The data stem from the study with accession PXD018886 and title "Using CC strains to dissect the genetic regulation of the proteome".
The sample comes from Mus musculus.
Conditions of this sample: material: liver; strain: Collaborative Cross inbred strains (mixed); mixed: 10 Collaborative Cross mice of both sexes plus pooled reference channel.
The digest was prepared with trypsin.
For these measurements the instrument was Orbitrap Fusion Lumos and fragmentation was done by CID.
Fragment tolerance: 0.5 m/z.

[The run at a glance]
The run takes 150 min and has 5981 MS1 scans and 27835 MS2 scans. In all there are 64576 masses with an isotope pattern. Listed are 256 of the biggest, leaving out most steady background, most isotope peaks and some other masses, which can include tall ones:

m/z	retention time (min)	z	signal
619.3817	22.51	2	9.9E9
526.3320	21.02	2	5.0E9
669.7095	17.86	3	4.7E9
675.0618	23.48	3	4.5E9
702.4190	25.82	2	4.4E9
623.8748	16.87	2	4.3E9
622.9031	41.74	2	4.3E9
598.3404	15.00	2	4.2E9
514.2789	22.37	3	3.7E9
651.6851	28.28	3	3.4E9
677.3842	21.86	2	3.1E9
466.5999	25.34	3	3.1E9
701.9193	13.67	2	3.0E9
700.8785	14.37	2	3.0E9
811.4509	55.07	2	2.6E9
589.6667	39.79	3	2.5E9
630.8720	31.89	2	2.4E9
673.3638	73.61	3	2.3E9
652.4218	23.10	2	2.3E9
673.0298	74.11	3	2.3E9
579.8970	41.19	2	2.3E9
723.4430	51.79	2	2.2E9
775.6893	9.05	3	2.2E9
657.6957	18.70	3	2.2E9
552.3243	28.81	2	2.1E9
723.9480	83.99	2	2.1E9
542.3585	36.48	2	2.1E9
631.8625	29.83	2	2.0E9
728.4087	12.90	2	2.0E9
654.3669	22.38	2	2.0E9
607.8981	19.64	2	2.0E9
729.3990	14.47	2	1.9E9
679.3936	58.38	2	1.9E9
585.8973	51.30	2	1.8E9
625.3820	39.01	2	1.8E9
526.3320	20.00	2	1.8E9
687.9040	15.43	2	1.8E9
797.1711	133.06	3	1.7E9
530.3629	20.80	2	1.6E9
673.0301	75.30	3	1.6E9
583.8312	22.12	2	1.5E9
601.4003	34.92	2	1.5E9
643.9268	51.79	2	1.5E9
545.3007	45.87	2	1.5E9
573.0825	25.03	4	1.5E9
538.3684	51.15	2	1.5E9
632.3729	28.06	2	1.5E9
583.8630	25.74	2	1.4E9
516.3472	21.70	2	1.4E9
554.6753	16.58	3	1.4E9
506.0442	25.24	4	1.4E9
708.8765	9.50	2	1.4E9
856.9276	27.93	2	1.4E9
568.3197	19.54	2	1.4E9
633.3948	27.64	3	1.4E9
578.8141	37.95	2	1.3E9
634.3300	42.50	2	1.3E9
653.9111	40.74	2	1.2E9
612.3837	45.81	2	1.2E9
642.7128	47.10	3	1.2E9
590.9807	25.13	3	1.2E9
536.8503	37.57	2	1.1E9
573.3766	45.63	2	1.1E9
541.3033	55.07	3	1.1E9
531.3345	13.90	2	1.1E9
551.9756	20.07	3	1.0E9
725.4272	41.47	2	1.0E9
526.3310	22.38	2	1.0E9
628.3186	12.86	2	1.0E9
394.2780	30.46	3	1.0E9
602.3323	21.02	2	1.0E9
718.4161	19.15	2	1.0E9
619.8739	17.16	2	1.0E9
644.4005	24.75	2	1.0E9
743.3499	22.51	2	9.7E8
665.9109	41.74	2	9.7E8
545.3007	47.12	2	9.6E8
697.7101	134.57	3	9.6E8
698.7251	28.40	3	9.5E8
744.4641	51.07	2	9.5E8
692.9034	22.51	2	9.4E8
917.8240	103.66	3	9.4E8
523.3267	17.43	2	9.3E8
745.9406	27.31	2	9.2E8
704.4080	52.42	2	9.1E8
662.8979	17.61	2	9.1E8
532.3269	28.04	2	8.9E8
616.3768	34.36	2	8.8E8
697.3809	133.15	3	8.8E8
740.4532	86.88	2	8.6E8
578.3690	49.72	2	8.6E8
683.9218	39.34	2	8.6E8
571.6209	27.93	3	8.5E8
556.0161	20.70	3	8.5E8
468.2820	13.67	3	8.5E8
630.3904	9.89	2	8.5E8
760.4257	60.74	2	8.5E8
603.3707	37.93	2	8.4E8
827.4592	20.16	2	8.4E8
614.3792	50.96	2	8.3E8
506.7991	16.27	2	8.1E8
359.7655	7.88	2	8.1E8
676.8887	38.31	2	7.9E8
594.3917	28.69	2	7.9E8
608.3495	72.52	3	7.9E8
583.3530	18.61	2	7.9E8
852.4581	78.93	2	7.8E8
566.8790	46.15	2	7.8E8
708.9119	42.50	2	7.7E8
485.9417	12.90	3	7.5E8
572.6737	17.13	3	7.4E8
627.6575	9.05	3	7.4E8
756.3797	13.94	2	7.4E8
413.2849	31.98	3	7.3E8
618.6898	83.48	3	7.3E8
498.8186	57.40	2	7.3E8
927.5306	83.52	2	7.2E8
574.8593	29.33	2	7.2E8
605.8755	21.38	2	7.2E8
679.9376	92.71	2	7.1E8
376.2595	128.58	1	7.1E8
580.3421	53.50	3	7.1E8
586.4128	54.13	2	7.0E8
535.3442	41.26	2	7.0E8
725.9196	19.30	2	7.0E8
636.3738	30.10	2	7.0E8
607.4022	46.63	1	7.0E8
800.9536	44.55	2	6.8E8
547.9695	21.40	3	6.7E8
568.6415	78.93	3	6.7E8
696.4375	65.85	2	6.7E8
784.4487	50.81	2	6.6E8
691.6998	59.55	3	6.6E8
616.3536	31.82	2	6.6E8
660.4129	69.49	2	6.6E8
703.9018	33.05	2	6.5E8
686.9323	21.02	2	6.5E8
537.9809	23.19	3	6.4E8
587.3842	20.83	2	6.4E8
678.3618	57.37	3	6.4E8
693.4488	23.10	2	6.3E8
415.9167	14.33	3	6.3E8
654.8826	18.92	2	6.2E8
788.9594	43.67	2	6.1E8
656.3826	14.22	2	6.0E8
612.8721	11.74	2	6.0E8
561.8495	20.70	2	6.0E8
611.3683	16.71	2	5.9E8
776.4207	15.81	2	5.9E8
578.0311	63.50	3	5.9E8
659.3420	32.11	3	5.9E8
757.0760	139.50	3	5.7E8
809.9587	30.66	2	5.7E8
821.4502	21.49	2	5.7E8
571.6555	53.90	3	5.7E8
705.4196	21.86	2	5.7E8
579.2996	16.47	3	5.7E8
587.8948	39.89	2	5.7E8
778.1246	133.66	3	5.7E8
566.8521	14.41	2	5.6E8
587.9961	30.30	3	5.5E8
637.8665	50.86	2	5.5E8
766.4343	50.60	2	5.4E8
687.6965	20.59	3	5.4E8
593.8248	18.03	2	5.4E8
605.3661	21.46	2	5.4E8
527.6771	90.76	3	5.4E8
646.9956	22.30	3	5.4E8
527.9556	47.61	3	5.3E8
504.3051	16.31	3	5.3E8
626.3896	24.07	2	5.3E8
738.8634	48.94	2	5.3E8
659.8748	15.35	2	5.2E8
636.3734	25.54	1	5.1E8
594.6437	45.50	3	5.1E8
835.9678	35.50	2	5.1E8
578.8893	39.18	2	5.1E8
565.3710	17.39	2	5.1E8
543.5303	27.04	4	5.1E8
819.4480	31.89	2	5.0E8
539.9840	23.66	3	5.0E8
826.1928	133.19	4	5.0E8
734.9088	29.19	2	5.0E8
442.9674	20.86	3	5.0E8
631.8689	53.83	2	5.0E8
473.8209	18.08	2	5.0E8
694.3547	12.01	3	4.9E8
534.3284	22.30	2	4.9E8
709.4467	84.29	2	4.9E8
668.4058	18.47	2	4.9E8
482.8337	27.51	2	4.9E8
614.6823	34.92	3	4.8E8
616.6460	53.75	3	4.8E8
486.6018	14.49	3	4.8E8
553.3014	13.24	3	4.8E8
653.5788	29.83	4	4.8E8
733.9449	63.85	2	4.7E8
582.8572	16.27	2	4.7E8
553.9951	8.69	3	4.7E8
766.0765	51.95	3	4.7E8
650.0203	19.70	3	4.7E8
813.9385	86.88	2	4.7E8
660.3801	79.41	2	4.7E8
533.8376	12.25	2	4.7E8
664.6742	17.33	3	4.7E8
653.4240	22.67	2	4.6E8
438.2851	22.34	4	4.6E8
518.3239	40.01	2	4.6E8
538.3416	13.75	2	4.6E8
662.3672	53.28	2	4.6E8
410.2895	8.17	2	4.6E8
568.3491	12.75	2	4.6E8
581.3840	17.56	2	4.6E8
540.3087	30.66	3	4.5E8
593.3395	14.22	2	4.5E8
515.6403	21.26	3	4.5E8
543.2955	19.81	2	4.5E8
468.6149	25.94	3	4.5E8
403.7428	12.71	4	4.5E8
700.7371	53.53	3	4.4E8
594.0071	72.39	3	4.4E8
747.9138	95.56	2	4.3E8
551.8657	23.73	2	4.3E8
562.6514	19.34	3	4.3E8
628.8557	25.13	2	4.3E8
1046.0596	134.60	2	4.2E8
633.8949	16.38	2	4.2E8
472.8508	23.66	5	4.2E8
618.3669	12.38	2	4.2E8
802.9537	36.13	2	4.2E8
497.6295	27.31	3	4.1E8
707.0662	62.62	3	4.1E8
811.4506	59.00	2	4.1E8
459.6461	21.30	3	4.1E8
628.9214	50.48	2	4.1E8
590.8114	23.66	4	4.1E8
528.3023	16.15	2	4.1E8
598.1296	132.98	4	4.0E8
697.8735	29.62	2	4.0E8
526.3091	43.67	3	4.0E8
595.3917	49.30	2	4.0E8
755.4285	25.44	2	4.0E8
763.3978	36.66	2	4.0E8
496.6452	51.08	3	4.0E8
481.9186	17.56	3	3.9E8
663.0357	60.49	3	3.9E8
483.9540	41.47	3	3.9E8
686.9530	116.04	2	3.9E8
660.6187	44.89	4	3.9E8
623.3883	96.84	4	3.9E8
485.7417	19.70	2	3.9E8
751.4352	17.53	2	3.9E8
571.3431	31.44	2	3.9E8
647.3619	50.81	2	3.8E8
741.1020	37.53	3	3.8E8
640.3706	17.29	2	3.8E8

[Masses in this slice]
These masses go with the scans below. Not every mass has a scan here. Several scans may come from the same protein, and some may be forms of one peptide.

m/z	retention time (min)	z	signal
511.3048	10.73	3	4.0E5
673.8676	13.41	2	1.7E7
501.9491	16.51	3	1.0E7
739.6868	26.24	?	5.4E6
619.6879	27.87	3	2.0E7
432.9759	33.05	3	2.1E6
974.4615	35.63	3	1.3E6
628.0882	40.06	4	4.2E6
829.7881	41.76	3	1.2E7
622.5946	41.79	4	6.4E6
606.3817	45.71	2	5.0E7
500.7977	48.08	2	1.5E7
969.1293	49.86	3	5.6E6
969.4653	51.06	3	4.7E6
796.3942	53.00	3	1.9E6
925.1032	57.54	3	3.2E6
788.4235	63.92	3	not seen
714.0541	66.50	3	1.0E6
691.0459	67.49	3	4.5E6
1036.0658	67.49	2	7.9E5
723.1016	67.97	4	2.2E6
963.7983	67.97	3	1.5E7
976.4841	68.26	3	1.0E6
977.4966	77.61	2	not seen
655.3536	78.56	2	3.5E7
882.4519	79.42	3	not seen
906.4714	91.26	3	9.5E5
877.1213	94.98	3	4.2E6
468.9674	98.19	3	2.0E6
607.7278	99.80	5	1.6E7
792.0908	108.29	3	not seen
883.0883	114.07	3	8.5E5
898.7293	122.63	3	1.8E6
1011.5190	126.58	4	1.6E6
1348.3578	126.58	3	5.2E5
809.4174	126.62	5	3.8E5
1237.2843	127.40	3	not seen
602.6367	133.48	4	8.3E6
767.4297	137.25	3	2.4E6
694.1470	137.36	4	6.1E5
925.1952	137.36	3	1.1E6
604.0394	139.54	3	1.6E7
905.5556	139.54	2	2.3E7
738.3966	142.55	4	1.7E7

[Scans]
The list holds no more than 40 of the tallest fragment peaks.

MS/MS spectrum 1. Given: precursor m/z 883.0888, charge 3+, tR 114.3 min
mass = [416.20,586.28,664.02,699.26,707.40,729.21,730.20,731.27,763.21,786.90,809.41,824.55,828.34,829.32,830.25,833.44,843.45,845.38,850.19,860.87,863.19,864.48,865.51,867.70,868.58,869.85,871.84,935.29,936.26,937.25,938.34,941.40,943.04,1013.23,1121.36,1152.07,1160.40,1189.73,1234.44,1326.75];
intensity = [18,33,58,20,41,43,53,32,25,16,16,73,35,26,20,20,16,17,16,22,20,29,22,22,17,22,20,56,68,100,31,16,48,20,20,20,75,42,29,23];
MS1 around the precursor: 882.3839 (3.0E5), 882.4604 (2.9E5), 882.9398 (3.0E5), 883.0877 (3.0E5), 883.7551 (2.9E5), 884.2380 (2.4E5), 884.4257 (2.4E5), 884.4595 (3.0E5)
Interpretation: [+42.0106]-AGVC[+57.0215]DM[+15.9949]APNFLSPSEDQALGLALGR (confidence 90%)
Ions assigned:
664.02 y13++
943.04 y18++
1189.73 y22++
707.40 y14++
586.28 y6+
1234.44 b11+
763.21 b7+
1326.75 y13+
1121.36 b10+
1152.07 b22++
699.26 y7+
416.20 y4+

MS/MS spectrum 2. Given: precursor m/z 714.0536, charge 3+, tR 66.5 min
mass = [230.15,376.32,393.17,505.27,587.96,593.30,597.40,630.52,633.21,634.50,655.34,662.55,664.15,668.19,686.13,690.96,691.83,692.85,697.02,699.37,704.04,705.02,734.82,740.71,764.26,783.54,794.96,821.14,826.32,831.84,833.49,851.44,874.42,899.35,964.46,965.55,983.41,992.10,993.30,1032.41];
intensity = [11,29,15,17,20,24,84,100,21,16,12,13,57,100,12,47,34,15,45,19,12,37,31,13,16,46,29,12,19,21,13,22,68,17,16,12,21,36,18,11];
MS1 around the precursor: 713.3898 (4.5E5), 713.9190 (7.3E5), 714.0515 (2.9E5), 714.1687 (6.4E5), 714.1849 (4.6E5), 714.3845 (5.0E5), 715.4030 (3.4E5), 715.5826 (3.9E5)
Interpretation: [+229.1629]-YPLTISQMQIEEFRR (confidence 90%)
Ions assigned:
874.42 y14++
983.41 b14++
831.84 b12++
826.32 y13++
393.17 b1+
662.55 y10++
1032.41 b7+

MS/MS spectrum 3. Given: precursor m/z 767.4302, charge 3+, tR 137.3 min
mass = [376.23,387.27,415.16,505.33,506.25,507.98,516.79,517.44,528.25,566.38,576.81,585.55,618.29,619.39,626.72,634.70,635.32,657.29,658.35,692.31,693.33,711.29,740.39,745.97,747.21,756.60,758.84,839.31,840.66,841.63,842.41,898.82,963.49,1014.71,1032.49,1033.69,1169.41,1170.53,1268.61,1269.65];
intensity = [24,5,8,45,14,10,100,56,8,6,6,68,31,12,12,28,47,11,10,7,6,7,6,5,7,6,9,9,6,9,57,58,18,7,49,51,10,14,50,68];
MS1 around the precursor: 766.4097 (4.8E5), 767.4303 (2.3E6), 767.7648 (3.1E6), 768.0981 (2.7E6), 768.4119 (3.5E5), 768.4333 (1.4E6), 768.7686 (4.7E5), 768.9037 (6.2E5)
Interpretation: [+229.1629]-YWLFSNEVPGLFIEK[+229.1629] (confidence 99%)
Ions assigned:
516.79 y7++
585.55 b7++
898.82 b13++
842.41 b12++
1268.61 b8+
1032.49 y7+
635.32 b8++
505.33 y2+
618.29 y3+
376.23 y1+
963.49 b14++
506.25 y2+ M+1
619.39 y3+ M+1
1169.41 b7+
507.98 y7-H2O++
839.31 b4+
692.31 b3+
566.38 y8++

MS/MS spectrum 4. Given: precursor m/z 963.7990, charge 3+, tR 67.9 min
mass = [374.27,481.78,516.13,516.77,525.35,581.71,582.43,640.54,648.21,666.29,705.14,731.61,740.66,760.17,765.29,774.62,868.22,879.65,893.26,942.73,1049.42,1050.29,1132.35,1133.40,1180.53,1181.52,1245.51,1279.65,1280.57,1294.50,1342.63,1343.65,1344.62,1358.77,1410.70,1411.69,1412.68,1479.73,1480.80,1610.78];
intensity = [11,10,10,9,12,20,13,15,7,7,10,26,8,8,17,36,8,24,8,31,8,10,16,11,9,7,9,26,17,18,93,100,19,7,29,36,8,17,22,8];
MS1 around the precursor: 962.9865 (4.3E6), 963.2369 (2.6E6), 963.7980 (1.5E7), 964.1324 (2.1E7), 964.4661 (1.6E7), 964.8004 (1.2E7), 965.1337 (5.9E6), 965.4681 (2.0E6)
Interpretation: [+229.1629]-SMMSVQSSLVMHPIYTYGSEEQR (confidence 99%)
Ions assigned:
1342.63 y11+
774.62 b12++
1410.70 b11+
1279.65 b10+
879.65 b14++
1294.50 b21++
1280.57 b10+ M+1
1479.73 y12+
1132.35 y9+
640.54 b10++
1133.40 y9+ M+1
1245.51 y10+
1180.53 b9+
1610.78 y13+
740.66 y12++
1049.42 b8-H2O+
868.22 y7+
666.29 b4+
1181.52 b9+ M+1

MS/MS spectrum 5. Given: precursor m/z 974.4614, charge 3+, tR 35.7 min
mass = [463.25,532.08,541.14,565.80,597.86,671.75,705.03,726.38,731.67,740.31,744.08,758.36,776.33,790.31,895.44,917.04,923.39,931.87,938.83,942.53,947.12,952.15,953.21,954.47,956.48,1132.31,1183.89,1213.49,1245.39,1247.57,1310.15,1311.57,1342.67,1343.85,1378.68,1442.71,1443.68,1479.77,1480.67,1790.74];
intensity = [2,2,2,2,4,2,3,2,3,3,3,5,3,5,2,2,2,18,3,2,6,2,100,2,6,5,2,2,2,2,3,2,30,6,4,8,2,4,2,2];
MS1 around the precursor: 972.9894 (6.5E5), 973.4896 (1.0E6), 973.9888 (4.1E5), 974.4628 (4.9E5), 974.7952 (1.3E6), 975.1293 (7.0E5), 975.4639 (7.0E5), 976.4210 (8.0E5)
Against scan 4, this peptide measures about 31.99 Da heavier. Shared peaks include that scan's y9+, y11+, y12+ and y12++. Shifted by that mass, divided by the ion's charge: that scan's b10+ to 1311.57, b11+ to 1442.71, b12++ to 790.31, b14++ to 895.44, b21++ to 1310.15.
Interpretation: [+229.1629]-SM[+15.9949]M[+15.9949]SVQSSLVMHPIYTYGSEEQR (confidence 85%)
Ions assigned:
1342.67 y11+
1442.71 b11+
1343.85 y11+ M+1
1132.31 y9+
790.31 b12++
1479.77 y12+
1310.15 b21++
740.31 y12++
1311.57 b10+
895.44 b14++
1443.68 b11+ M+1
1480.67 y12+ M+1

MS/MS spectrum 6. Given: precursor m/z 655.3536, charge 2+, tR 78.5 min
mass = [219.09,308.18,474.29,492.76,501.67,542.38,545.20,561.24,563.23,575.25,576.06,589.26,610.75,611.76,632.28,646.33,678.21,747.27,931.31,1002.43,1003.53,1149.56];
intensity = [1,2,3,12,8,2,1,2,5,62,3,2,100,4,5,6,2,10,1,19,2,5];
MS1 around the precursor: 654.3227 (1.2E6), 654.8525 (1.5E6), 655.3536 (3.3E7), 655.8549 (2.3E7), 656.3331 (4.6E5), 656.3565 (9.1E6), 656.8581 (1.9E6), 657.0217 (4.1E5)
Interpretation: [+229.1629]-AFLADPSAFAA (confidence 99%)
Ions assigned:
1002.43 b8+
747.27 b5+
646.33 parent-H2O++
563.23 y6+
1149.56 b9+
632.28 b4+
561.24 b3+
308.18 y3+
678.21 y7+
1003.53 b8+ M+1
931.31 b7+
545.20 y6-H2O+

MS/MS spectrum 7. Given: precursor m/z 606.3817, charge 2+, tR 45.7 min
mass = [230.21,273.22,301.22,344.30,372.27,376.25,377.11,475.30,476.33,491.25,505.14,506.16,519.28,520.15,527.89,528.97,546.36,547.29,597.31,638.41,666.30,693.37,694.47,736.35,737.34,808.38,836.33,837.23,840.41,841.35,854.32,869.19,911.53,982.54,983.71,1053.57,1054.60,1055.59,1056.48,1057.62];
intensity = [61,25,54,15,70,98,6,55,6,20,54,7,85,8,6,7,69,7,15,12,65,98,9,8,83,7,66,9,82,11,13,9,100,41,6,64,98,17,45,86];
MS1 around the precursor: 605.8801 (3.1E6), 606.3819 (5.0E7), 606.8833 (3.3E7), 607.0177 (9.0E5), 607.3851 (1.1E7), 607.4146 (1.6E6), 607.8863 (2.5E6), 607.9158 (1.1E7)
Interpretation: [+229.1629]-AAFFAVK[+229.1629] (confidence 99%)
Ions assigned:
911.53 y6+
376.25 y1+
693.37 y4+
519.28 b3+
737.34 b5+
840.41 y5+
372.27 b2+
546.36 y3+
836.33 b6+
666.30 b4+
475.30 y2+
301.22 b1+
273.22 a1+
491.25 a3+
344.30 a2+
597.31 parent-H2O++
638.41 a4+
841.35 y5+ M+1
837.23 b6+ M+1
694.47 y4+ M+1
520.15 b3+ M+1
547.29 y3+ M+1
808.38 a6+
377.11 y1+ M+1
476.33 y2+ M+1

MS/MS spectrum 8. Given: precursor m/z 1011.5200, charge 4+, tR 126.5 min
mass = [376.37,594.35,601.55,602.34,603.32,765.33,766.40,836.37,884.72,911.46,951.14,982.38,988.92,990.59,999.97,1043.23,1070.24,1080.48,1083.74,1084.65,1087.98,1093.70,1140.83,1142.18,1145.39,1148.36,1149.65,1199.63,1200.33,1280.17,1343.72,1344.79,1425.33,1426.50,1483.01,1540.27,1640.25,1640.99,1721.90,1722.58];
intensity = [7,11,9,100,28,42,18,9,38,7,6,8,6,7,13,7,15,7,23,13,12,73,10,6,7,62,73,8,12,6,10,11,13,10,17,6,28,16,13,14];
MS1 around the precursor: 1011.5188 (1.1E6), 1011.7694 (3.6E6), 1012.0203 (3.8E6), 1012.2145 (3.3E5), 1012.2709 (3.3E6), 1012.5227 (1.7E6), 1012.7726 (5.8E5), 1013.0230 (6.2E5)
Interpretation: NPLGLVPVLENSQGHLVTESVITC[+57.0215]EYLDEAYPEK[+229.1629] (confidence 90%)
Ions assigned:
602.34 y3+
765.33 y4+
884.72 b17++
1640.25 b30++
603.32 y3+ M+1
1083.74 b21-H2O++
766.40 y4+ M+1
1640.99 a16+
999.97 b19++
1087.98 y16++
594.35 b6+
1343.72 b13-H2O+
836.37 y5+
1199.63 b23++
990.59 b19-H2O++
1043.23 b20++
1080.48 y7+
376.37 y1+
1540.27 b28++

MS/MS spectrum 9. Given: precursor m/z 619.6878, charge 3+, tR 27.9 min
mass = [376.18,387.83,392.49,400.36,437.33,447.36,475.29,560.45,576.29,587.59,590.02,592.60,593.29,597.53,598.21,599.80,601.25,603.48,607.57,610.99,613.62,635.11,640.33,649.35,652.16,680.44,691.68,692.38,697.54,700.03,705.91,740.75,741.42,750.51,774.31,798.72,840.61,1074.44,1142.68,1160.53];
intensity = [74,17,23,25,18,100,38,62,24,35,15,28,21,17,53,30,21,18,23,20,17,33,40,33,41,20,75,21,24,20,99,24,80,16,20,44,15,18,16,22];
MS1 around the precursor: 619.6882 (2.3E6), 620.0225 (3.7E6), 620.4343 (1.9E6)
Interpretation: [+229.1629]-SGTDIAVEASHLAK[+229.1629] (confidence 99%)
Ions assigned:
447.36 y2+
705.91 b12++
741.42 b13++
691.68 y11++
376.18 y1+
560.45 y3+
640.33 b11-H2O++
475.29 b3+
649.35 b11++
697.54 y4+
1160.53 b10+
774.31 b6+
680.44 y4-NH3+
437.33 b7++

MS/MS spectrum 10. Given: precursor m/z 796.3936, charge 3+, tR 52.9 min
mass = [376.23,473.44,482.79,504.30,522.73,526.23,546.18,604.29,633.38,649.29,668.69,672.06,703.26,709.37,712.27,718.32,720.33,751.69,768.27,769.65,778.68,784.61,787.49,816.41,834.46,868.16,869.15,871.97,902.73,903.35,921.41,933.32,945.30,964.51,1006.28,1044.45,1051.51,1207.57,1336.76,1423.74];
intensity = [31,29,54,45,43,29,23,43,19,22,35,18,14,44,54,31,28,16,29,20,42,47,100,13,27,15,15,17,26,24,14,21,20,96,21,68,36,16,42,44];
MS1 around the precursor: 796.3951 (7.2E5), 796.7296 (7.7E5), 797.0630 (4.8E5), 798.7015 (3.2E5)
Interpretation: [+229.1629]-TC[+57.0215]PPMEVYESPFSEQK[+229.1629] (confidence 99%)
Ions assigned:
964.51 y6+
1044.45 b7+
712.27 b10++
482.79 y6++
504.30 y2+
1423.74 b10+
604.29 b8++
522.73 b7++
1051.51 y7+
668.69 b9++
376.23 y1+
526.23 y7++
720.33 y4+
834.46 b12++
933.32 b14-H2O++
1006.28 b15++
945.30 b6+
633.38 y3+
672.06 y9++
1207.57 b8+
703.26 b10-H2O++ or y4-NH3+
816.41 b5+

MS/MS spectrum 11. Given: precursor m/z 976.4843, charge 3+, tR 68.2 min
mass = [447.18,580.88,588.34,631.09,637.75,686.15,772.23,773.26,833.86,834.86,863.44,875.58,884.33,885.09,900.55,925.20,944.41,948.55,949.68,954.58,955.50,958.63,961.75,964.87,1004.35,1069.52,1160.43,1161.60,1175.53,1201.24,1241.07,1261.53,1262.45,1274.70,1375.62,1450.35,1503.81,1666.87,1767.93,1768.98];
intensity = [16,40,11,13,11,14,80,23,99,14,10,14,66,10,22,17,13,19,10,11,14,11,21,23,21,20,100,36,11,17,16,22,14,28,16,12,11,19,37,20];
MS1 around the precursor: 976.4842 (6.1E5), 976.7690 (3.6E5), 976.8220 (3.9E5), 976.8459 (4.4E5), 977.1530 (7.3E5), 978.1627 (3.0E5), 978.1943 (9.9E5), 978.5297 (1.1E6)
Interpretation: [+229.1629]-NLLENSGW[+31.9898]VTQYTPYQPEVSQGR (confidence 35%)
Ions assigned:
1160.43 y10+
833.86 b12++
772.23 y7+
884.33 b13++
580.88 y10++
1767.93 b13+
1161.60 y10+ M+1
1274.70 b9+
773.26 y7+ M+1
1261.53 y11+
900.55 b6+ or y8+
1768.98 b13+ M+1
1069.52 b16-H2O++
1666.87 b12+
1241.07 b19++
447.18 y4+
1375.62 b10+
875.58 b13-H2O++
1262.45 y11+ M+1
631.09 y11++
1503.81 b11+
588.34 b8++
1175.53 b8+

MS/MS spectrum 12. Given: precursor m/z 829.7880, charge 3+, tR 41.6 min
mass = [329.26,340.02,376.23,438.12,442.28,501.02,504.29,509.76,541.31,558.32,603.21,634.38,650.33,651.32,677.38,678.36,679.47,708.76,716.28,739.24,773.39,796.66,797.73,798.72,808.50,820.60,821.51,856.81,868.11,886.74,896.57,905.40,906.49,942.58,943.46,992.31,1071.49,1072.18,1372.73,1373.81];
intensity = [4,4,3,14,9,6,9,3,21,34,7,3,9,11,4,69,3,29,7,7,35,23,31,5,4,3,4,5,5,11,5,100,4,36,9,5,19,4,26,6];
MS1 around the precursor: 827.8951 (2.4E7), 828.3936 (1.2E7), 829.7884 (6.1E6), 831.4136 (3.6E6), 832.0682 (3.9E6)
Interpretation: [+229.1629]-VLVHPPQDGEDEPELVQK[+229.1629] (confidence 99%)
Ions assigned:
905.40 y14++
678.36 b4+
942.58 y6+
773.39 b12++
558.32 b8++
708.76 b11++
1372.73 y10+
541.31 b3+
1071.49 y7+
886.74 b14++
651.32 b10++
442.28 b2+
504.29 y2+
943.46 y6+ M+1
716.28 y4+
603.21 y3+
1373.81 y10+ M+1
501.02 b7++
992.31 b16++
896.57 y14-H2O++
856.81 y13++
329.26 b1+
808.50 y12++
376.23 y1+
679.47 b4+ M+1

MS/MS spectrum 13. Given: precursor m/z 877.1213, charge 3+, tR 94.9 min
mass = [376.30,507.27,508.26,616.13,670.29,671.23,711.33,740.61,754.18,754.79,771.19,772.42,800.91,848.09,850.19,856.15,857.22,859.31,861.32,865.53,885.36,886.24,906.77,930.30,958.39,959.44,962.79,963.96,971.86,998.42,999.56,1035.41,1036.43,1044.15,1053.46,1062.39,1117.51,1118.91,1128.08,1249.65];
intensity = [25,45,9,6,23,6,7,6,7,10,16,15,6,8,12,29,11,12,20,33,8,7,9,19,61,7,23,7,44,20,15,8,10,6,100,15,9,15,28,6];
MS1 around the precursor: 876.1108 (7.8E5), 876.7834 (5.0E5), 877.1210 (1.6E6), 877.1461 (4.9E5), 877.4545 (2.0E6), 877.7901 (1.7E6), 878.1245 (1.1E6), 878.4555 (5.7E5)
Interpretation: [+229.1629]-LSDGGLLLSYDGSSYTTYMK[+229.1629] (confidence 90%)
Ions assigned:
507.27 y2+
971.86 b17-H2O++
376.30 y1+
670.29 y3+
998.42 b8+
930.30 b16++
771.19 y4+
999.56 b8+ M+1
1062.39 b18++
754.79 b13++
508.26 y2+ M+1
885.36 b7+
1035.41 y6+
711.33 b12++
1249.65 y9-NH3+
671.23 y3+ M+1

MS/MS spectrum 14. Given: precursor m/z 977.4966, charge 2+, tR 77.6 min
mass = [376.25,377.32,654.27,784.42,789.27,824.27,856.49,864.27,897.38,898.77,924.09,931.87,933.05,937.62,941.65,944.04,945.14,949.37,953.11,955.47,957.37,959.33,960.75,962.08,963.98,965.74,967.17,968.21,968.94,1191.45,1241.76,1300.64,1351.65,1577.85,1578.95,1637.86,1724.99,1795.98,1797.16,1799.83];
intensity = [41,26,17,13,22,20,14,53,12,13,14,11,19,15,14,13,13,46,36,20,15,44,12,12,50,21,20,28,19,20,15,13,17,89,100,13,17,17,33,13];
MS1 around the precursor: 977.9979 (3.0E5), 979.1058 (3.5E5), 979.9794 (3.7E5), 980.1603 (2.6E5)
Interpretation: [+229.1629]-FPEC[+57.0215]GFYGLYDK[+229.1629] (confidence 99%)
Ions assigned:
1578.95 b11+
1577.85 y11+
949.37 b6-H2O+
376.25 y1+
789.27 y11++
1191.45 y8+
824.27 y5+
654.27 y3+
1351.65 y9+
1300.64 b9+

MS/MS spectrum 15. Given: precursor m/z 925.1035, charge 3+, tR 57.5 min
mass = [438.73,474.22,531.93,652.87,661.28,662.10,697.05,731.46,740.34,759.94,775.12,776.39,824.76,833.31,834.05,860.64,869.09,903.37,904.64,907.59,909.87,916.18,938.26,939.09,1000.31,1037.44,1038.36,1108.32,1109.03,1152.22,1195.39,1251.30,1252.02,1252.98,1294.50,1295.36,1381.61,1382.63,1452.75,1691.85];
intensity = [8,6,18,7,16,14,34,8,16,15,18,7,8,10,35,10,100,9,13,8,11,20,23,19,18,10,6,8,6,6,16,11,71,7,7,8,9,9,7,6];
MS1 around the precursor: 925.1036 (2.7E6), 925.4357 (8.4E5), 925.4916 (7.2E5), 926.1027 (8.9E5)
Interpretation: [+229.1629]-PMPHLAADMQASGEAVYC[+57.0215]DDIPR (confidence 99%)
Ions assigned:
869.09 b15++
1252.02 b21++
697.05 b11++
938.26 y7+
775.12 y6+
1000.31 b17++
531.93 b8++
661.28 b10++
740.34 b12++ or y20+++
1195.39 b20++
759.94 b13-H2O++
909.87 b16-NH3++ or b16-H2O++
1037.44 y8+
833.31 b14++
1381.61 y12+
1382.63 y12+ M+1
438.73 b6++
731.46 b12-H2O++
1108.32 y9+
1452.75 y13+
1294.50 y11+
1038.36 y8+ M+1
474.22 b7++

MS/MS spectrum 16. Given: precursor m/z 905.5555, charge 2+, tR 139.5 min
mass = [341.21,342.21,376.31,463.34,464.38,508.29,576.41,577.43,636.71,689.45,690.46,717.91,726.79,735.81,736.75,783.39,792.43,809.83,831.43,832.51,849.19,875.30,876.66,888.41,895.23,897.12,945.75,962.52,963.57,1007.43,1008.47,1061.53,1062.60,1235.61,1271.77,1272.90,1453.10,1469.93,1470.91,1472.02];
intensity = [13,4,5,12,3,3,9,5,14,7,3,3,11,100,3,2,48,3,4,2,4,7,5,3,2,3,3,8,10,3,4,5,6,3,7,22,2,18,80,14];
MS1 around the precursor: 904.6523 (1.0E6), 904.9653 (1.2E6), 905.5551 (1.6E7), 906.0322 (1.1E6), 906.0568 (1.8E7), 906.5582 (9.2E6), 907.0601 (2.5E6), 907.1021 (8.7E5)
Interpretation: NLLPTPIVSWLISK[+229.1629] (confidence 99%)
Ions assigned:
735.81 y11++
792.43 y12++
1469.93 y11+
636.71 y9++
341.21 b3+
463.34 y2+
576.41 y3+
962.52 y6+
689.45 y4+
1271.77 y9+
376.31 y1+
577.43 y3+ M+1
1061.53 y7+
831.43 b8-NH3+
690.46 y4+ M+1
464.38 y2+ M+1
832.51 b8-NH3+ M+1

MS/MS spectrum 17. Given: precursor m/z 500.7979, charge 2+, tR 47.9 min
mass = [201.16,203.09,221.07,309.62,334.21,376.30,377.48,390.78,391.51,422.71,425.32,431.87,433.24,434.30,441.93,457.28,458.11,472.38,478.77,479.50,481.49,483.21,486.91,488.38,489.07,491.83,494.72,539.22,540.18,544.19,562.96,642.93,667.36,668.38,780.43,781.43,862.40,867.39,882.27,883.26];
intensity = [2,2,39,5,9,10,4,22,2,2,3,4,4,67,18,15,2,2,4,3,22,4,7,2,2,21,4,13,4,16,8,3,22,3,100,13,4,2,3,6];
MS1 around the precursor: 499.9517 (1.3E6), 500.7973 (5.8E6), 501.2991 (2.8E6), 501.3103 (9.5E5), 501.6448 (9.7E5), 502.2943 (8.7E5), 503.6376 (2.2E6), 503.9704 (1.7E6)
Interpretation: unassigned

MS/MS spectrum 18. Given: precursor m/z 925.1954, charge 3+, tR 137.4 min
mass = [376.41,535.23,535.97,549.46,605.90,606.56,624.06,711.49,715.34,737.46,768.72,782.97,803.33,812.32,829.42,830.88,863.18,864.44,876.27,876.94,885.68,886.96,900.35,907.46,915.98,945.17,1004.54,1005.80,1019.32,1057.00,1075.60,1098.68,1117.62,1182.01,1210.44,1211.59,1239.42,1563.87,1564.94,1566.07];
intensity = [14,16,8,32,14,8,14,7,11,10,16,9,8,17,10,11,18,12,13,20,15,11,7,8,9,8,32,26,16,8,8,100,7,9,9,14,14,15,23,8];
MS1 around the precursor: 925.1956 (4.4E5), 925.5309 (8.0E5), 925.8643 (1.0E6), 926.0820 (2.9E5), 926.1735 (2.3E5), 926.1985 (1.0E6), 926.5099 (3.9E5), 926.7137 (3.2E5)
Interpretation: [+229.1629]-TGFLTNPHLPLDSFPGILTFK[+229.1629] (confidence 99%)
Ions assigned:
1004.54 y7+
549.46 b8++
876.94 b14-NH3++ or b14-H2O++
863.18 b6+
812.32 b13++
768.72 b12++
1019.32 b17++
535.23 b3+
885.68 b14++
1563.87 y12+
605.90 b9++
376.41 y1+
737.46 y4+
1210.44 b9+
1075.60 b18++

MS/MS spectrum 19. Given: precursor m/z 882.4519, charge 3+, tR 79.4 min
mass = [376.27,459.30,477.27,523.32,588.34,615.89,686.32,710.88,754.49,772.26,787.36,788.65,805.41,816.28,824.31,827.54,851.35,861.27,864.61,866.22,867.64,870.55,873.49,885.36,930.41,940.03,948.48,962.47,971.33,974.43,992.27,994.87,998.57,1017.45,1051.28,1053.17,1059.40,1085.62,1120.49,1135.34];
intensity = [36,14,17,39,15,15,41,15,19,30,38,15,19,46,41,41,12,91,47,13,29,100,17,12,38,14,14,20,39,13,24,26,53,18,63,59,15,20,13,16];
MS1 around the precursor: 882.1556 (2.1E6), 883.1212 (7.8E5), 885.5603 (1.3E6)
Compared with scan 13, the neutral mass is about 15.99 Da heavier. The peaks in common include scan 13's b7+, b8+, b12++, b13++, b16++ and y1+. Moved by the same mass: scan 13's y2+ to 523.32, y3+ to 686.32, y4+ to 787.36.
Interpretation: [+229.1629]-LSDGGLLLSYDGSSYTTYM[+15.9949]K[+229.1629] (confidence 90%)
Ions assigned:
870.55 b15-H2O++
1051.28 y17++
1053.17 b18-H2O++
998.57 b8+
824.31 y12++
686.32 y3+
523.32 y2+
930.41 b16++
787.36 y4+
376.27 y1+
1085.62 b9+
754.49 b13++
615.89 b10-H2O++
710.88 b12++
1120.49 y7-H2O+
885.36 b7+

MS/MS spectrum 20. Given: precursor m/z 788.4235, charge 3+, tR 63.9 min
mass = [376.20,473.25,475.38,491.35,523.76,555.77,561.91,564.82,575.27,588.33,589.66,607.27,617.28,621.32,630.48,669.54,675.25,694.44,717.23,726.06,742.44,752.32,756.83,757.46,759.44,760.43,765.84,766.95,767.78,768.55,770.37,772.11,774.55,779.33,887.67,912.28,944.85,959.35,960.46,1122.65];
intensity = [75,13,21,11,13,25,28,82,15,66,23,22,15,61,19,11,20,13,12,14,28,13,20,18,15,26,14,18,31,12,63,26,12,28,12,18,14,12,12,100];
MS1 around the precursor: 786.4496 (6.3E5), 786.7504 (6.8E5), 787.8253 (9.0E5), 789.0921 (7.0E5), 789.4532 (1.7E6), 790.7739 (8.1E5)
Interpretation: [+229.1629]-DISLVHSM[+15.9949]IPLGSC[+57.0215]TMK[+229.1629] (confidence 99%)
Ions assigned:
1122.65 y8+
564.82 b8++
376.20 y1+
621.32 b9++
561.91 y8++
555.77 b8-H2O++
607.27 y14+++
912.28 y6+
757.46 b5+
491.35 b7++

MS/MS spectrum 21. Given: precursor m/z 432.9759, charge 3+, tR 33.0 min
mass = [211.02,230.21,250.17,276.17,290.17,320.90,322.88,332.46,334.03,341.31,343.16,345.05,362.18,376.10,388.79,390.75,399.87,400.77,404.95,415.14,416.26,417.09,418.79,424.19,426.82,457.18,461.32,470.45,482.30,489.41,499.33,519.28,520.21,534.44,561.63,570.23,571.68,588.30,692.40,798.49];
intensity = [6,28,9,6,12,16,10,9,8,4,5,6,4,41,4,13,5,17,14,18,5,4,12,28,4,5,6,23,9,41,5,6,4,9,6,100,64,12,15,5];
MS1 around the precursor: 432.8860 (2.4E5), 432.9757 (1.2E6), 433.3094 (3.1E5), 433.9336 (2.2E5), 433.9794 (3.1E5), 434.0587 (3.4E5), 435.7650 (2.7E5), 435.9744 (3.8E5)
Interpretation: [+229.1629]-LRPLVIK[+229.1629] (confidence 99%)
Ions assigned:
570.23 y3-H2O+
376.10 y1+
489.41 y2+
404.95 b5++
588.30 y3+
482.30 b2-NH3+
250.17 b2++
461.32 b6++
798.49 y5+
499.33 b2+
399.87 y5++
343.16 b1+

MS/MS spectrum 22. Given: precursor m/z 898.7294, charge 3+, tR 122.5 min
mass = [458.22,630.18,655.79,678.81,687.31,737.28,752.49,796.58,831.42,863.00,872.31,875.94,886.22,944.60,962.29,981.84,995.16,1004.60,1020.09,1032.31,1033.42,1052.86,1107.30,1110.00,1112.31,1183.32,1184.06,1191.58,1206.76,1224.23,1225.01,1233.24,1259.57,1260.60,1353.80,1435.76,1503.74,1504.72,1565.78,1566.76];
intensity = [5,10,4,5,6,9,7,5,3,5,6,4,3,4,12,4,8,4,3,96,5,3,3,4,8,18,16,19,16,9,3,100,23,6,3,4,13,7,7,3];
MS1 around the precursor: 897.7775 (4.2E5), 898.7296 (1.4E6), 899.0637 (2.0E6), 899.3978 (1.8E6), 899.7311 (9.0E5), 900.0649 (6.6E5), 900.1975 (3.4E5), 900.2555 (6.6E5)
Interpretation: [+229.1629]-EMSC[+57.0215]YPDFPFPEDYPNFVPN (confidence 90%)
Ions assigned:
1233.24 b18++
1259.57 b8+
1191.58 y10+
1183.32 b17++
1503.74 b10+
630.18 b8++
1224.23 b18-H2O++
737.28 b4+
1112.31 b7+
1565.78 y13-NH3+
752.49 b10++
1504.72 b10+ M+1
1260.60 b8+ M+1
687.31 y6+
458.22 y4-H2O+
678.81 b9++
1004.60 b14++
1110.00 b16++
1435.76 y12+
1566.76 y13-NH3+ M+1
1052.86 b15++

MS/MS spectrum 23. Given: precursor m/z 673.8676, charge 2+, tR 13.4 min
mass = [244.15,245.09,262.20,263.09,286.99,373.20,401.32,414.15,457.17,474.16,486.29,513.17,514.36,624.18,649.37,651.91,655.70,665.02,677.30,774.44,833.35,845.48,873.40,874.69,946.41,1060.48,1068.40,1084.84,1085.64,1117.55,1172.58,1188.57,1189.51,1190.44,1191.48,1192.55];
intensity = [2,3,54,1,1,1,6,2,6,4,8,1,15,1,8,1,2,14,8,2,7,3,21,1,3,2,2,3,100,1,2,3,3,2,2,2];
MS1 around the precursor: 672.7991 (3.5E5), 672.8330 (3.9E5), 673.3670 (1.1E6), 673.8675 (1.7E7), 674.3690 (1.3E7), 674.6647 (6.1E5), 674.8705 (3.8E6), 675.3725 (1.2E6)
Interpretation: [+229.1629]-GNIYPVPDSR (confidence 99%)
Ions assigned:
1085.64 b8+
262.20 y2+
873.40 b6+
514.36 b3+
665.02 parent-H2O++
486.29 a3+
649.37 a4+
677.30 b4+
833.35 y7+
401.32 b2+
457.17 y4-NH3+
474.16 y4+
845.48 a6+
946.41 y8+
245.09 y2-NH3+
774.44 b5+
1172.58 b9+
373.20 a2+

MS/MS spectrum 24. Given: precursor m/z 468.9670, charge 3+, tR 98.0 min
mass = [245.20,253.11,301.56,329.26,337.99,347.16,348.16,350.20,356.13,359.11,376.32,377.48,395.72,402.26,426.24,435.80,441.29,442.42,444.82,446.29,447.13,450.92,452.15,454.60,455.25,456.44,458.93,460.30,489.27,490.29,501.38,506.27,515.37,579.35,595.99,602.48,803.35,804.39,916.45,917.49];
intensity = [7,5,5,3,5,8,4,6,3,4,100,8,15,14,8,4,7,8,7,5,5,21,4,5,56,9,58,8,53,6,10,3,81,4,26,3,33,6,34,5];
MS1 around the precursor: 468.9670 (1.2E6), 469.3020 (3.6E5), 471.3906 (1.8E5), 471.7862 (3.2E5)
Interpretation: [+229.1629]-M[+15.9949]RNRIIK[+229.1629] (confidence 30%); or [+229.1629]-LPYAELIK[+229.1629] (confidence 30%)
Ions assigned (first sequence):
376.32 y1+
458.93 b5++
489.27 y2+
916.45 b5+
803.35 b4+
402.26 b4++
377.48 y1+ M+1
245.20 y2++
490.29 y2+ M+1
804.39 b4+ M+1
917.49 b5+ M+1
602.48 y3+

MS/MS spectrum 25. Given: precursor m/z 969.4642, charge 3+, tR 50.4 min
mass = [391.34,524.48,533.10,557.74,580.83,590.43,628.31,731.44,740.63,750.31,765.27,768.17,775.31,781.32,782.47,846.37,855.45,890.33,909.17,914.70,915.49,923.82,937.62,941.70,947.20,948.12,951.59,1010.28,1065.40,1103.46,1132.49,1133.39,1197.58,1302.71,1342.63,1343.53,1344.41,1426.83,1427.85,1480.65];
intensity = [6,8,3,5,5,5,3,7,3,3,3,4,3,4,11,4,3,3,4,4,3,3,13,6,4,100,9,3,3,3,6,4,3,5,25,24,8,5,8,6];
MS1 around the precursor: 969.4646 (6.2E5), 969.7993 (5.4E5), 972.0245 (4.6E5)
Interpretation: [+229.1629]-SMM[+15.9949]SVQSSLVMHPIYTYGSEEQR with an M+1 precursor (confidence 45%); or [+229.1629]-SM[+15.9949]MSVQSSLVMHPIYTYGSEEQR with an M+1 precursor (confidence 40%)
Ions assigned (first sequence):
1342.63 y11+
1343.53 y11+ M+1
782.47 b12++
951.59 y8-H2O+
731.44 y12-H2O++
1132.49 y9+
1426.83 b11+
1133.39 y9+ M+1
781.32 b5+
846.37 y14-H2O++
1065.40 b8-H2O+
740.63 y12++
855.45 y14++

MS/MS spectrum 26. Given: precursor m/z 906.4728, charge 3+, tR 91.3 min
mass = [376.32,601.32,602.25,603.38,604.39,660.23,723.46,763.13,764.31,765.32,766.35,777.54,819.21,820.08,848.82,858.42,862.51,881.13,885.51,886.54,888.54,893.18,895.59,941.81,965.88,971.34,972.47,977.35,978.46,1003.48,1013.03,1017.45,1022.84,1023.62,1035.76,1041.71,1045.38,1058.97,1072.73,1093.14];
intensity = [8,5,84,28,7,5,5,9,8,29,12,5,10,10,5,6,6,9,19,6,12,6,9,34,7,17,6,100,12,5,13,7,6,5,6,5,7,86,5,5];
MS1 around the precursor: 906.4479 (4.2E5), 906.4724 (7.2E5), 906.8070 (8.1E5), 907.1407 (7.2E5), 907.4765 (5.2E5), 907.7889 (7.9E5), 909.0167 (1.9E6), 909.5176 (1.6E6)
Relative to scan 8, the neutral mass is about 1325.65 Da lighter. The peaks in common include scan 8's y1+, y3+ and y4+. Shifted by that mass, divided by the ion's charge: scan 8's b30++ to 977.35 (b15++ here).
Interpretation: [+229.1629]-LVTESVITC[+57.0215]EYLDEAYPEK[+229.1629] (confidence 90%)
Ions assigned:
977.35 b15++
1058.97 b16++
602.25 y3+
941.81 b14++
765.32 y4+
603.38 y3+ M+1
766.35 y4+ M+1
819.21 b12++ or y5-NH3+
763.13 b11++
376.32 y1+
858.42 b6+
1072.73 b8+

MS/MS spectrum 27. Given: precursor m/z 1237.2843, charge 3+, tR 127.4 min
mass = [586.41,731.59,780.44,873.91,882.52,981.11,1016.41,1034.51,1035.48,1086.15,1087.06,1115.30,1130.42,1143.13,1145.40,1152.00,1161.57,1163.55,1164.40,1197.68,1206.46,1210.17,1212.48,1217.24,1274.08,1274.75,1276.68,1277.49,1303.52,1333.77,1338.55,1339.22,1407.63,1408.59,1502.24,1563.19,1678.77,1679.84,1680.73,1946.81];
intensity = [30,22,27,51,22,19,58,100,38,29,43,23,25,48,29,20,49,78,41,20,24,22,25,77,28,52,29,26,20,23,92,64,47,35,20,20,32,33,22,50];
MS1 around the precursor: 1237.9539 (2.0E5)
Interpretation: [+229.1629]-LQDYGFHAPTMSWPVAGTLMIEPTESEDK[+229.1629] with an M+1 precursor (confidence 85%)
Ions assigned:
1034.51 y7+
1338.55 b22++
1163.55 y8+
1217.24 b20++
1016.41 b16++
1274.75 y21++
1161.57 b8+
1407.63 y10+
1164.40 y8+ M+1
1035.48 y7+ M+1
1408.59 y10+ M+1
1679.84 y13+ M+1
1678.77 y13+
586.41 b3+
1276.68 y9+
1086.15 b18-H2O++
780.44 b12-H2O++
1277.49 y9+ M+1
882.52 b13++
1152.00 b19++

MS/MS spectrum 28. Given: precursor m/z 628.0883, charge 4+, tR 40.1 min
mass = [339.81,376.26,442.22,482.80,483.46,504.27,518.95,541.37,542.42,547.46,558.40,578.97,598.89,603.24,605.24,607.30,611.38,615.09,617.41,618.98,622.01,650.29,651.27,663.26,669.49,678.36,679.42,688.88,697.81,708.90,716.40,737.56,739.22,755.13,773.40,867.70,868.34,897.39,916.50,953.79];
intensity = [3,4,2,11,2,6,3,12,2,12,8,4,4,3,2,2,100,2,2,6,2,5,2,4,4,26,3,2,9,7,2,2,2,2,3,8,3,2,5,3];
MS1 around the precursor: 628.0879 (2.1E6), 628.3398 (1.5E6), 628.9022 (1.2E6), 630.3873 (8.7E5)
Relative to scan 12, this peptide measures about 21.98 Da heavier. The peaks in common include scan 12's b3+, b4+, b8++, b11++, b12++, y1+, y2+ and y4+. Shifted by that mass, divided by the ion's charge: scan 12's b14++ to 897.39, y14++ to 916.50.
Interpretation: [+229.1629]-VLVHPPQDGEDEPELVQK[+229.1629] plus a sodium ion in place of a proton (+21.982 Da), site not determined (confidence 90%)
Ions assigned:
678.36 b4+
547.46 y7++
541.37 b3+
482.80 y6++
697.81 y10++
558.40 b8++
708.90 b11++
504.27 y2+
916.50 y14++
376.26 y1+
669.49 y9++
679.42 b4+ M+1
339.81 b4++
773.40 b12++
442.22 b2+
897.39 b14++
542.42 b3+ M+1
716.40 y4+

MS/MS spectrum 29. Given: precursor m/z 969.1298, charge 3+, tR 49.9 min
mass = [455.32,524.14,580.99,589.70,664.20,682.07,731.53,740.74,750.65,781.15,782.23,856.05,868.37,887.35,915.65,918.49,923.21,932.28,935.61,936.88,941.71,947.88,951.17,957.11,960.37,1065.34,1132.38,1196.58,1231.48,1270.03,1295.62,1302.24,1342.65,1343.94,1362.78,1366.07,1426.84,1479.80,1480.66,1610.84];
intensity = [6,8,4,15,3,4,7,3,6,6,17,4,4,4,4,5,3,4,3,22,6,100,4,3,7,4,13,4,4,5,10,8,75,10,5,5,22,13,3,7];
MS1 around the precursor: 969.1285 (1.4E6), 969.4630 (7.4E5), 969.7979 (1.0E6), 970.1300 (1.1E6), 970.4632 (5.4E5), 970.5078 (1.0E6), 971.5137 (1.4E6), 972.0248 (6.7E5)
Relative to scan 5, the neutral mass is about 15.99 Da lighter. Shared peaks include scan 5's y9+, y11+, y12+ and y12++. Shifted by that mass, divided by the ion's charge: scan 5's b10+ to 1295.62, b11+ to 1426.84, b12++ to 782.23, b14++ to 887.35, b21++ to 1302.24.
Interpretation: [+229.1629]-SM[+15.9949]MSVQSSLVMHPIYTYGSEEQR (confidence 55%); or [+229.1629]-SMM[+15.9949]SVQSSLVMHPIYTYGSEEQR (confidence 35%)
Ions assigned (first sequence):
1342.65 y11+
1426.84 b11+
782.23 b12++
1132.38 y9+
1479.80 y12+
1295.62 b10+
1302.24 b21++
731.53 y12-H2O++
1610.84 y13+
1366.07 b22++
1065.34 b8-H2O+
868.37 y7+
887.35 b14++
1196.58 b9+
740.74 y12++
1480.66 y12+ M+1
664.20 b4-H2O+

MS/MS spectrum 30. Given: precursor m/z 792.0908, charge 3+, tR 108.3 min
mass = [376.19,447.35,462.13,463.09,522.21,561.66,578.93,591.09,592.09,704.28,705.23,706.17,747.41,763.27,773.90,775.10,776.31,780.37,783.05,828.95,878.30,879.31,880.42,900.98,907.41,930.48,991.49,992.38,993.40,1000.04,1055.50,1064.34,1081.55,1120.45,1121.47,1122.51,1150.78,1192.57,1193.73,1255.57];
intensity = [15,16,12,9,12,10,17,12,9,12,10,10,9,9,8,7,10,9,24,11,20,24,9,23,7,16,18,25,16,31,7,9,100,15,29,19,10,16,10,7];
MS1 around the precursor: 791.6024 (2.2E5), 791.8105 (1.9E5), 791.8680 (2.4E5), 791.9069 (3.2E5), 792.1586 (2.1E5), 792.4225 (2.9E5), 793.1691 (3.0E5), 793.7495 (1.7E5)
Interpretation: [+229.1629]-LC[+57.0215]VEGAALIYEYC[+57.0215]NLK[+229.1629] (confidence 90%)
Ions assigned:
1000.04 b15++
578.93 b9++
930.48 b7+
376.19 y1+
522.21 b8++
763.27 y4+
1055.50 y6+

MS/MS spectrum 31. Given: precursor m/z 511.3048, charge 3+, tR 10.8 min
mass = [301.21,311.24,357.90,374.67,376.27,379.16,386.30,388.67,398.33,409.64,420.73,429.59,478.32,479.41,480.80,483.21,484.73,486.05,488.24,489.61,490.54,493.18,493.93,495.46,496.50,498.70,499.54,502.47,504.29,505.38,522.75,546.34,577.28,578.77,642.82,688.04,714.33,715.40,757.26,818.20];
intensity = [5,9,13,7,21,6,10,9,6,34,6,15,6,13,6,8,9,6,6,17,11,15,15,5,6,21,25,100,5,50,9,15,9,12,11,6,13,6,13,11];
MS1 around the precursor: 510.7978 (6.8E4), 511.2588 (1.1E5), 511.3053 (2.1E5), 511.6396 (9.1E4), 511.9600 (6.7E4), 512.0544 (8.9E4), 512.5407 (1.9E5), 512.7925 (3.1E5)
Interpretation: [+229.1629]-AIYHGSQGLK[+229.1629] (confidence 99%)
Ions assigned:
505.38 parent-H2O+++
409.64 y6++
376.27 y1+
493.93 b7++
546.34 y3+
429.59 b6++
357.90 b4++
714.33 b4+
578.77 b9++
386.30 a2+ or b5++
484.73 b7-H2O++
522.75 b8++
577.28 b3+
715.40 b4+ M+1
478.32 y7++
420.73 b6-H2O++
301.21 b1+

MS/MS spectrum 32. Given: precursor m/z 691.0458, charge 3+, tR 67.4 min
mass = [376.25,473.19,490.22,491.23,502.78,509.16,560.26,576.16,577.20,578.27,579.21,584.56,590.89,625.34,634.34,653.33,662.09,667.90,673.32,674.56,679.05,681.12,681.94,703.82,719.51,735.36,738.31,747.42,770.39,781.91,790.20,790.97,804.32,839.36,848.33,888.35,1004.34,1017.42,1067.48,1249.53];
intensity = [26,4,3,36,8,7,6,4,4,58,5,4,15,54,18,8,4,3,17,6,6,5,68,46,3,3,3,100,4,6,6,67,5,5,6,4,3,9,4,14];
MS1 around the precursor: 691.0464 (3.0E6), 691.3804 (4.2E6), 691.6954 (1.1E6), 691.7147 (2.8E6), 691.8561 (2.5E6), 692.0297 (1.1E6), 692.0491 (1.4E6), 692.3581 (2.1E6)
Interpretation: [+229.1629]-VLTSEEEYSLLSDK[+229.1629] (confidence 90%)
Ions assigned:
747.42 b11++
681.94 b10-H2O++
790.97 b12++
578.27 y3+
625.34 b9-H2O++
491.23 y2+
376.25 y1+
634.34 b9++
673.32 y4-H2O+
590.89 b8++
1249.53 b9-H2O+
1017.42 b7+
509.16 b7++
781.91 b12-H2O++
560.26 y3-H2O+
848.33 b13++
579.21 y3+ M+1
839.36 b13-H2O++
804.32 y5+
473.19 y2-H2O+
888.35 b6+
738.31 b11-H2O++

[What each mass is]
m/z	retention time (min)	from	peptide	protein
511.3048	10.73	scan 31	[+229.1629]-AIYHGSQGLK[+229.1629]	Gldc
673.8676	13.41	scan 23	[+229.1629]-GNIYPVPDSR	L2hgdh
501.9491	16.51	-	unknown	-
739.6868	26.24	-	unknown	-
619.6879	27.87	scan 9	[+229.1629]-SGTDIAVEASHLAK[+229.1629]	Fmo1
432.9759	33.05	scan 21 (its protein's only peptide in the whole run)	[+229.1629]-LRPLVIK[+229.1629]	Cebpa (or a close relative) (rests on one peptide)
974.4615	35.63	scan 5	[+229.1629]-SM[+15.9949]M[+15.9949]SVQSSLVMHPIYTYGSEEQR	Gcdh
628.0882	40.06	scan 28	[+229.1629]-VLVHPPQDGEDEPELVQK[+229.1629] with a sodium ion in place of a proton (+21.982 Da) (unlocalised)	Clpp
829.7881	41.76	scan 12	[+229.1629]-VLVHPPQDGEDEPELVQK[+229.1629]	Clpp
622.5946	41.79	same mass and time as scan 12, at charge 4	[+229.1629]-VLVHPPQDGEDEPELVQK[+229.1629]	Clpp
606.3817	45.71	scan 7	[+229.1629]-AAFFAVK[+229.1629]	Gldc
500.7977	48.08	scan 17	unknown	-
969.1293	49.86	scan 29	[+229.1629]-SM[+15.9949]MSVQSSLVMHPIYTYGSEEQR (site uncertain)	Gcdh
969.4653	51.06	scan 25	[+229.1629]-SMM[+15.9949]SVQSSLVMHPIYTYGSEEQR with an M+1 precursor (site uncertain)	Gcdh
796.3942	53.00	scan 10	[+229.1629]-TC[+57.0215]PPMEVYESPFSEQK[+229.1629]	Gldc
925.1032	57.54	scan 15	[+229.1629]-PMPHLAADMQASGEAVYC[+57.0215]DDIPR	Xdh
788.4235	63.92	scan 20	[+229.1629]-DISLVHSM[+15.9949]IPLGSC[+57.0215]TMK[+229.1629]	Gldc
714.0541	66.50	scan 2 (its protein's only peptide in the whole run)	[+229.1629]-YPLTISQMQIEEFRR	Ca8 (rests on one peptide)
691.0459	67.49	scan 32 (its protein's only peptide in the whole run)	[+229.1629]-VLTSEEEYSLLSDK[+229.1629]	Niban1 (rests on one peptide)
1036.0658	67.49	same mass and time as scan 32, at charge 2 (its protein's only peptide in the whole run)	[+229.1629]-VLTSEEEYSLLSDK[+229.1629]	Niban1 (rests on one peptide)
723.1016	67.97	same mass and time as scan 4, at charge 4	[+229.1629]-SMMSVQSSLVMHPIYTYGSEEQR	Gcdh
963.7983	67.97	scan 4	[+229.1629]-SMMSVQSSLVMHPIYTYGSEEQR	Gcdh
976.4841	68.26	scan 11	[+229.1629]-NLLENSGW[+31.9898]VTQYTPYQPEVSQGR (only a guess)	Gldc, if the peptide is right
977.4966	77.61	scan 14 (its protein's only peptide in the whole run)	[+229.1629]-FPEC[+57.0215]GFYGLYDK[+229.1629]	Prkd1 (or a close relative) (rests on one peptide)
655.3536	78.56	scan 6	[+229.1629]-AFLADPSAFAA	Rplp0
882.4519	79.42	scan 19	[+229.1629]-LSDGGLLLSYDGSSYTTYM[+15.9949]K[+229.1629]	Acaca
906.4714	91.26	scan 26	[+229.1629]-LVTESVITC[+57.0215]EYLDEAYPEK[+229.1629]	Gsto1
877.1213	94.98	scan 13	[+229.1629]-LSDGGLLLSYDGSSYTTYMK[+229.1629]	Acaca
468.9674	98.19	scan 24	[+229.1629]-M[+15.9949]RNRIIK[+229.1629] (only a guess)	-
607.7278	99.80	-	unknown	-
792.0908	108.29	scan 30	[+229.1629]-LC[+57.0215]VEGAALIYEYC[+57.0215]NLK[+229.1629]	L2hgdh
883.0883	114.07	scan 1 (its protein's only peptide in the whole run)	[+42.0106]-AGVC[+57.0215]DM[+15.9949]APNFLSPSEDQALGLALGR	Sigirr (rests on one peptide)
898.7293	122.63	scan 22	[+229.1629]-EMSC[+57.0215]YPDFPFPEDYPNFVPN	Fmo1
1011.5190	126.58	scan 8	NPLGLVPVLENSQGHLVTESVITC[+57.0215]EYLDEAYPEK[+229.1629]	Gsto1
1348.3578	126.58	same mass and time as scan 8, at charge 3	NPLGLVPVLENSQGHLVTESVITC[+57.0215]EYLDEAYPEK[+229.1629]	Gsto1
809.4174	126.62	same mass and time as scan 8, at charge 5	NPLGLVPVLENSQGHLVTESVITC[+57.0215]EYLDEAYPEK[+229.1629]	Gsto1
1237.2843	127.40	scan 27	[+229.1629]-LQDYGFHAPTMSWPVAGTLMIEPTESEDK[+229.1629] with an M+1 precursor	Gldc
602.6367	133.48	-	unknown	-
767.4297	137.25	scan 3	[+229.1629]-YWLFSNEVPGLFIEK[+229.1629]	Baz1b
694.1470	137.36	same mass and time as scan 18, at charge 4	[+229.1629]-TGFLTNPHLPLDSFPGILTFK[+229.1629]	Fmo1
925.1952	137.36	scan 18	[+229.1629]-TGFLTNPHLPLDSFPGILTFK[+229.1629]	Fmo1
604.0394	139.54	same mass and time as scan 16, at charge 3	NLLPTPIVSWLISK[+229.1629]	Fmo1
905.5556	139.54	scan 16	NLLPTPIVSWLISK[+229.1629]	Fmo1
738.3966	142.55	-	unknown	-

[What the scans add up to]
- Scans 7, 10, 20, 27 and 31: 5 peptides of Glycine dehydrogenase (decarboxylating), mitochondrial (Gldc, Q91W43). These scans cover residues 336-342, 401-410, 550-566, 890-918 and 1006-1021 of its 1025 residues. Scan 11 may belong here too.
- Scans 8 and 26: 2 peptides of Glutathione S-transferase omega-1 (Gsto1, O09131). These scans cover residues 67-100 of its 240 residues.
- Scans 9, 16, 18 and 22: 4 peptides of Flavin-containing monooxygenase 1 (Fmo1, P50285). These scans cover residues 65-84, 147-167, 195-208 and 245-258 of its 532 residues.
- Scans 23 and 30: 2 peptides of L-2-hydroxyglutarate dehydrogenase, mitochondrial (L2hgdh, Q91YP0). These scans cover residues 113-128 and 299-308 of its 464 residues.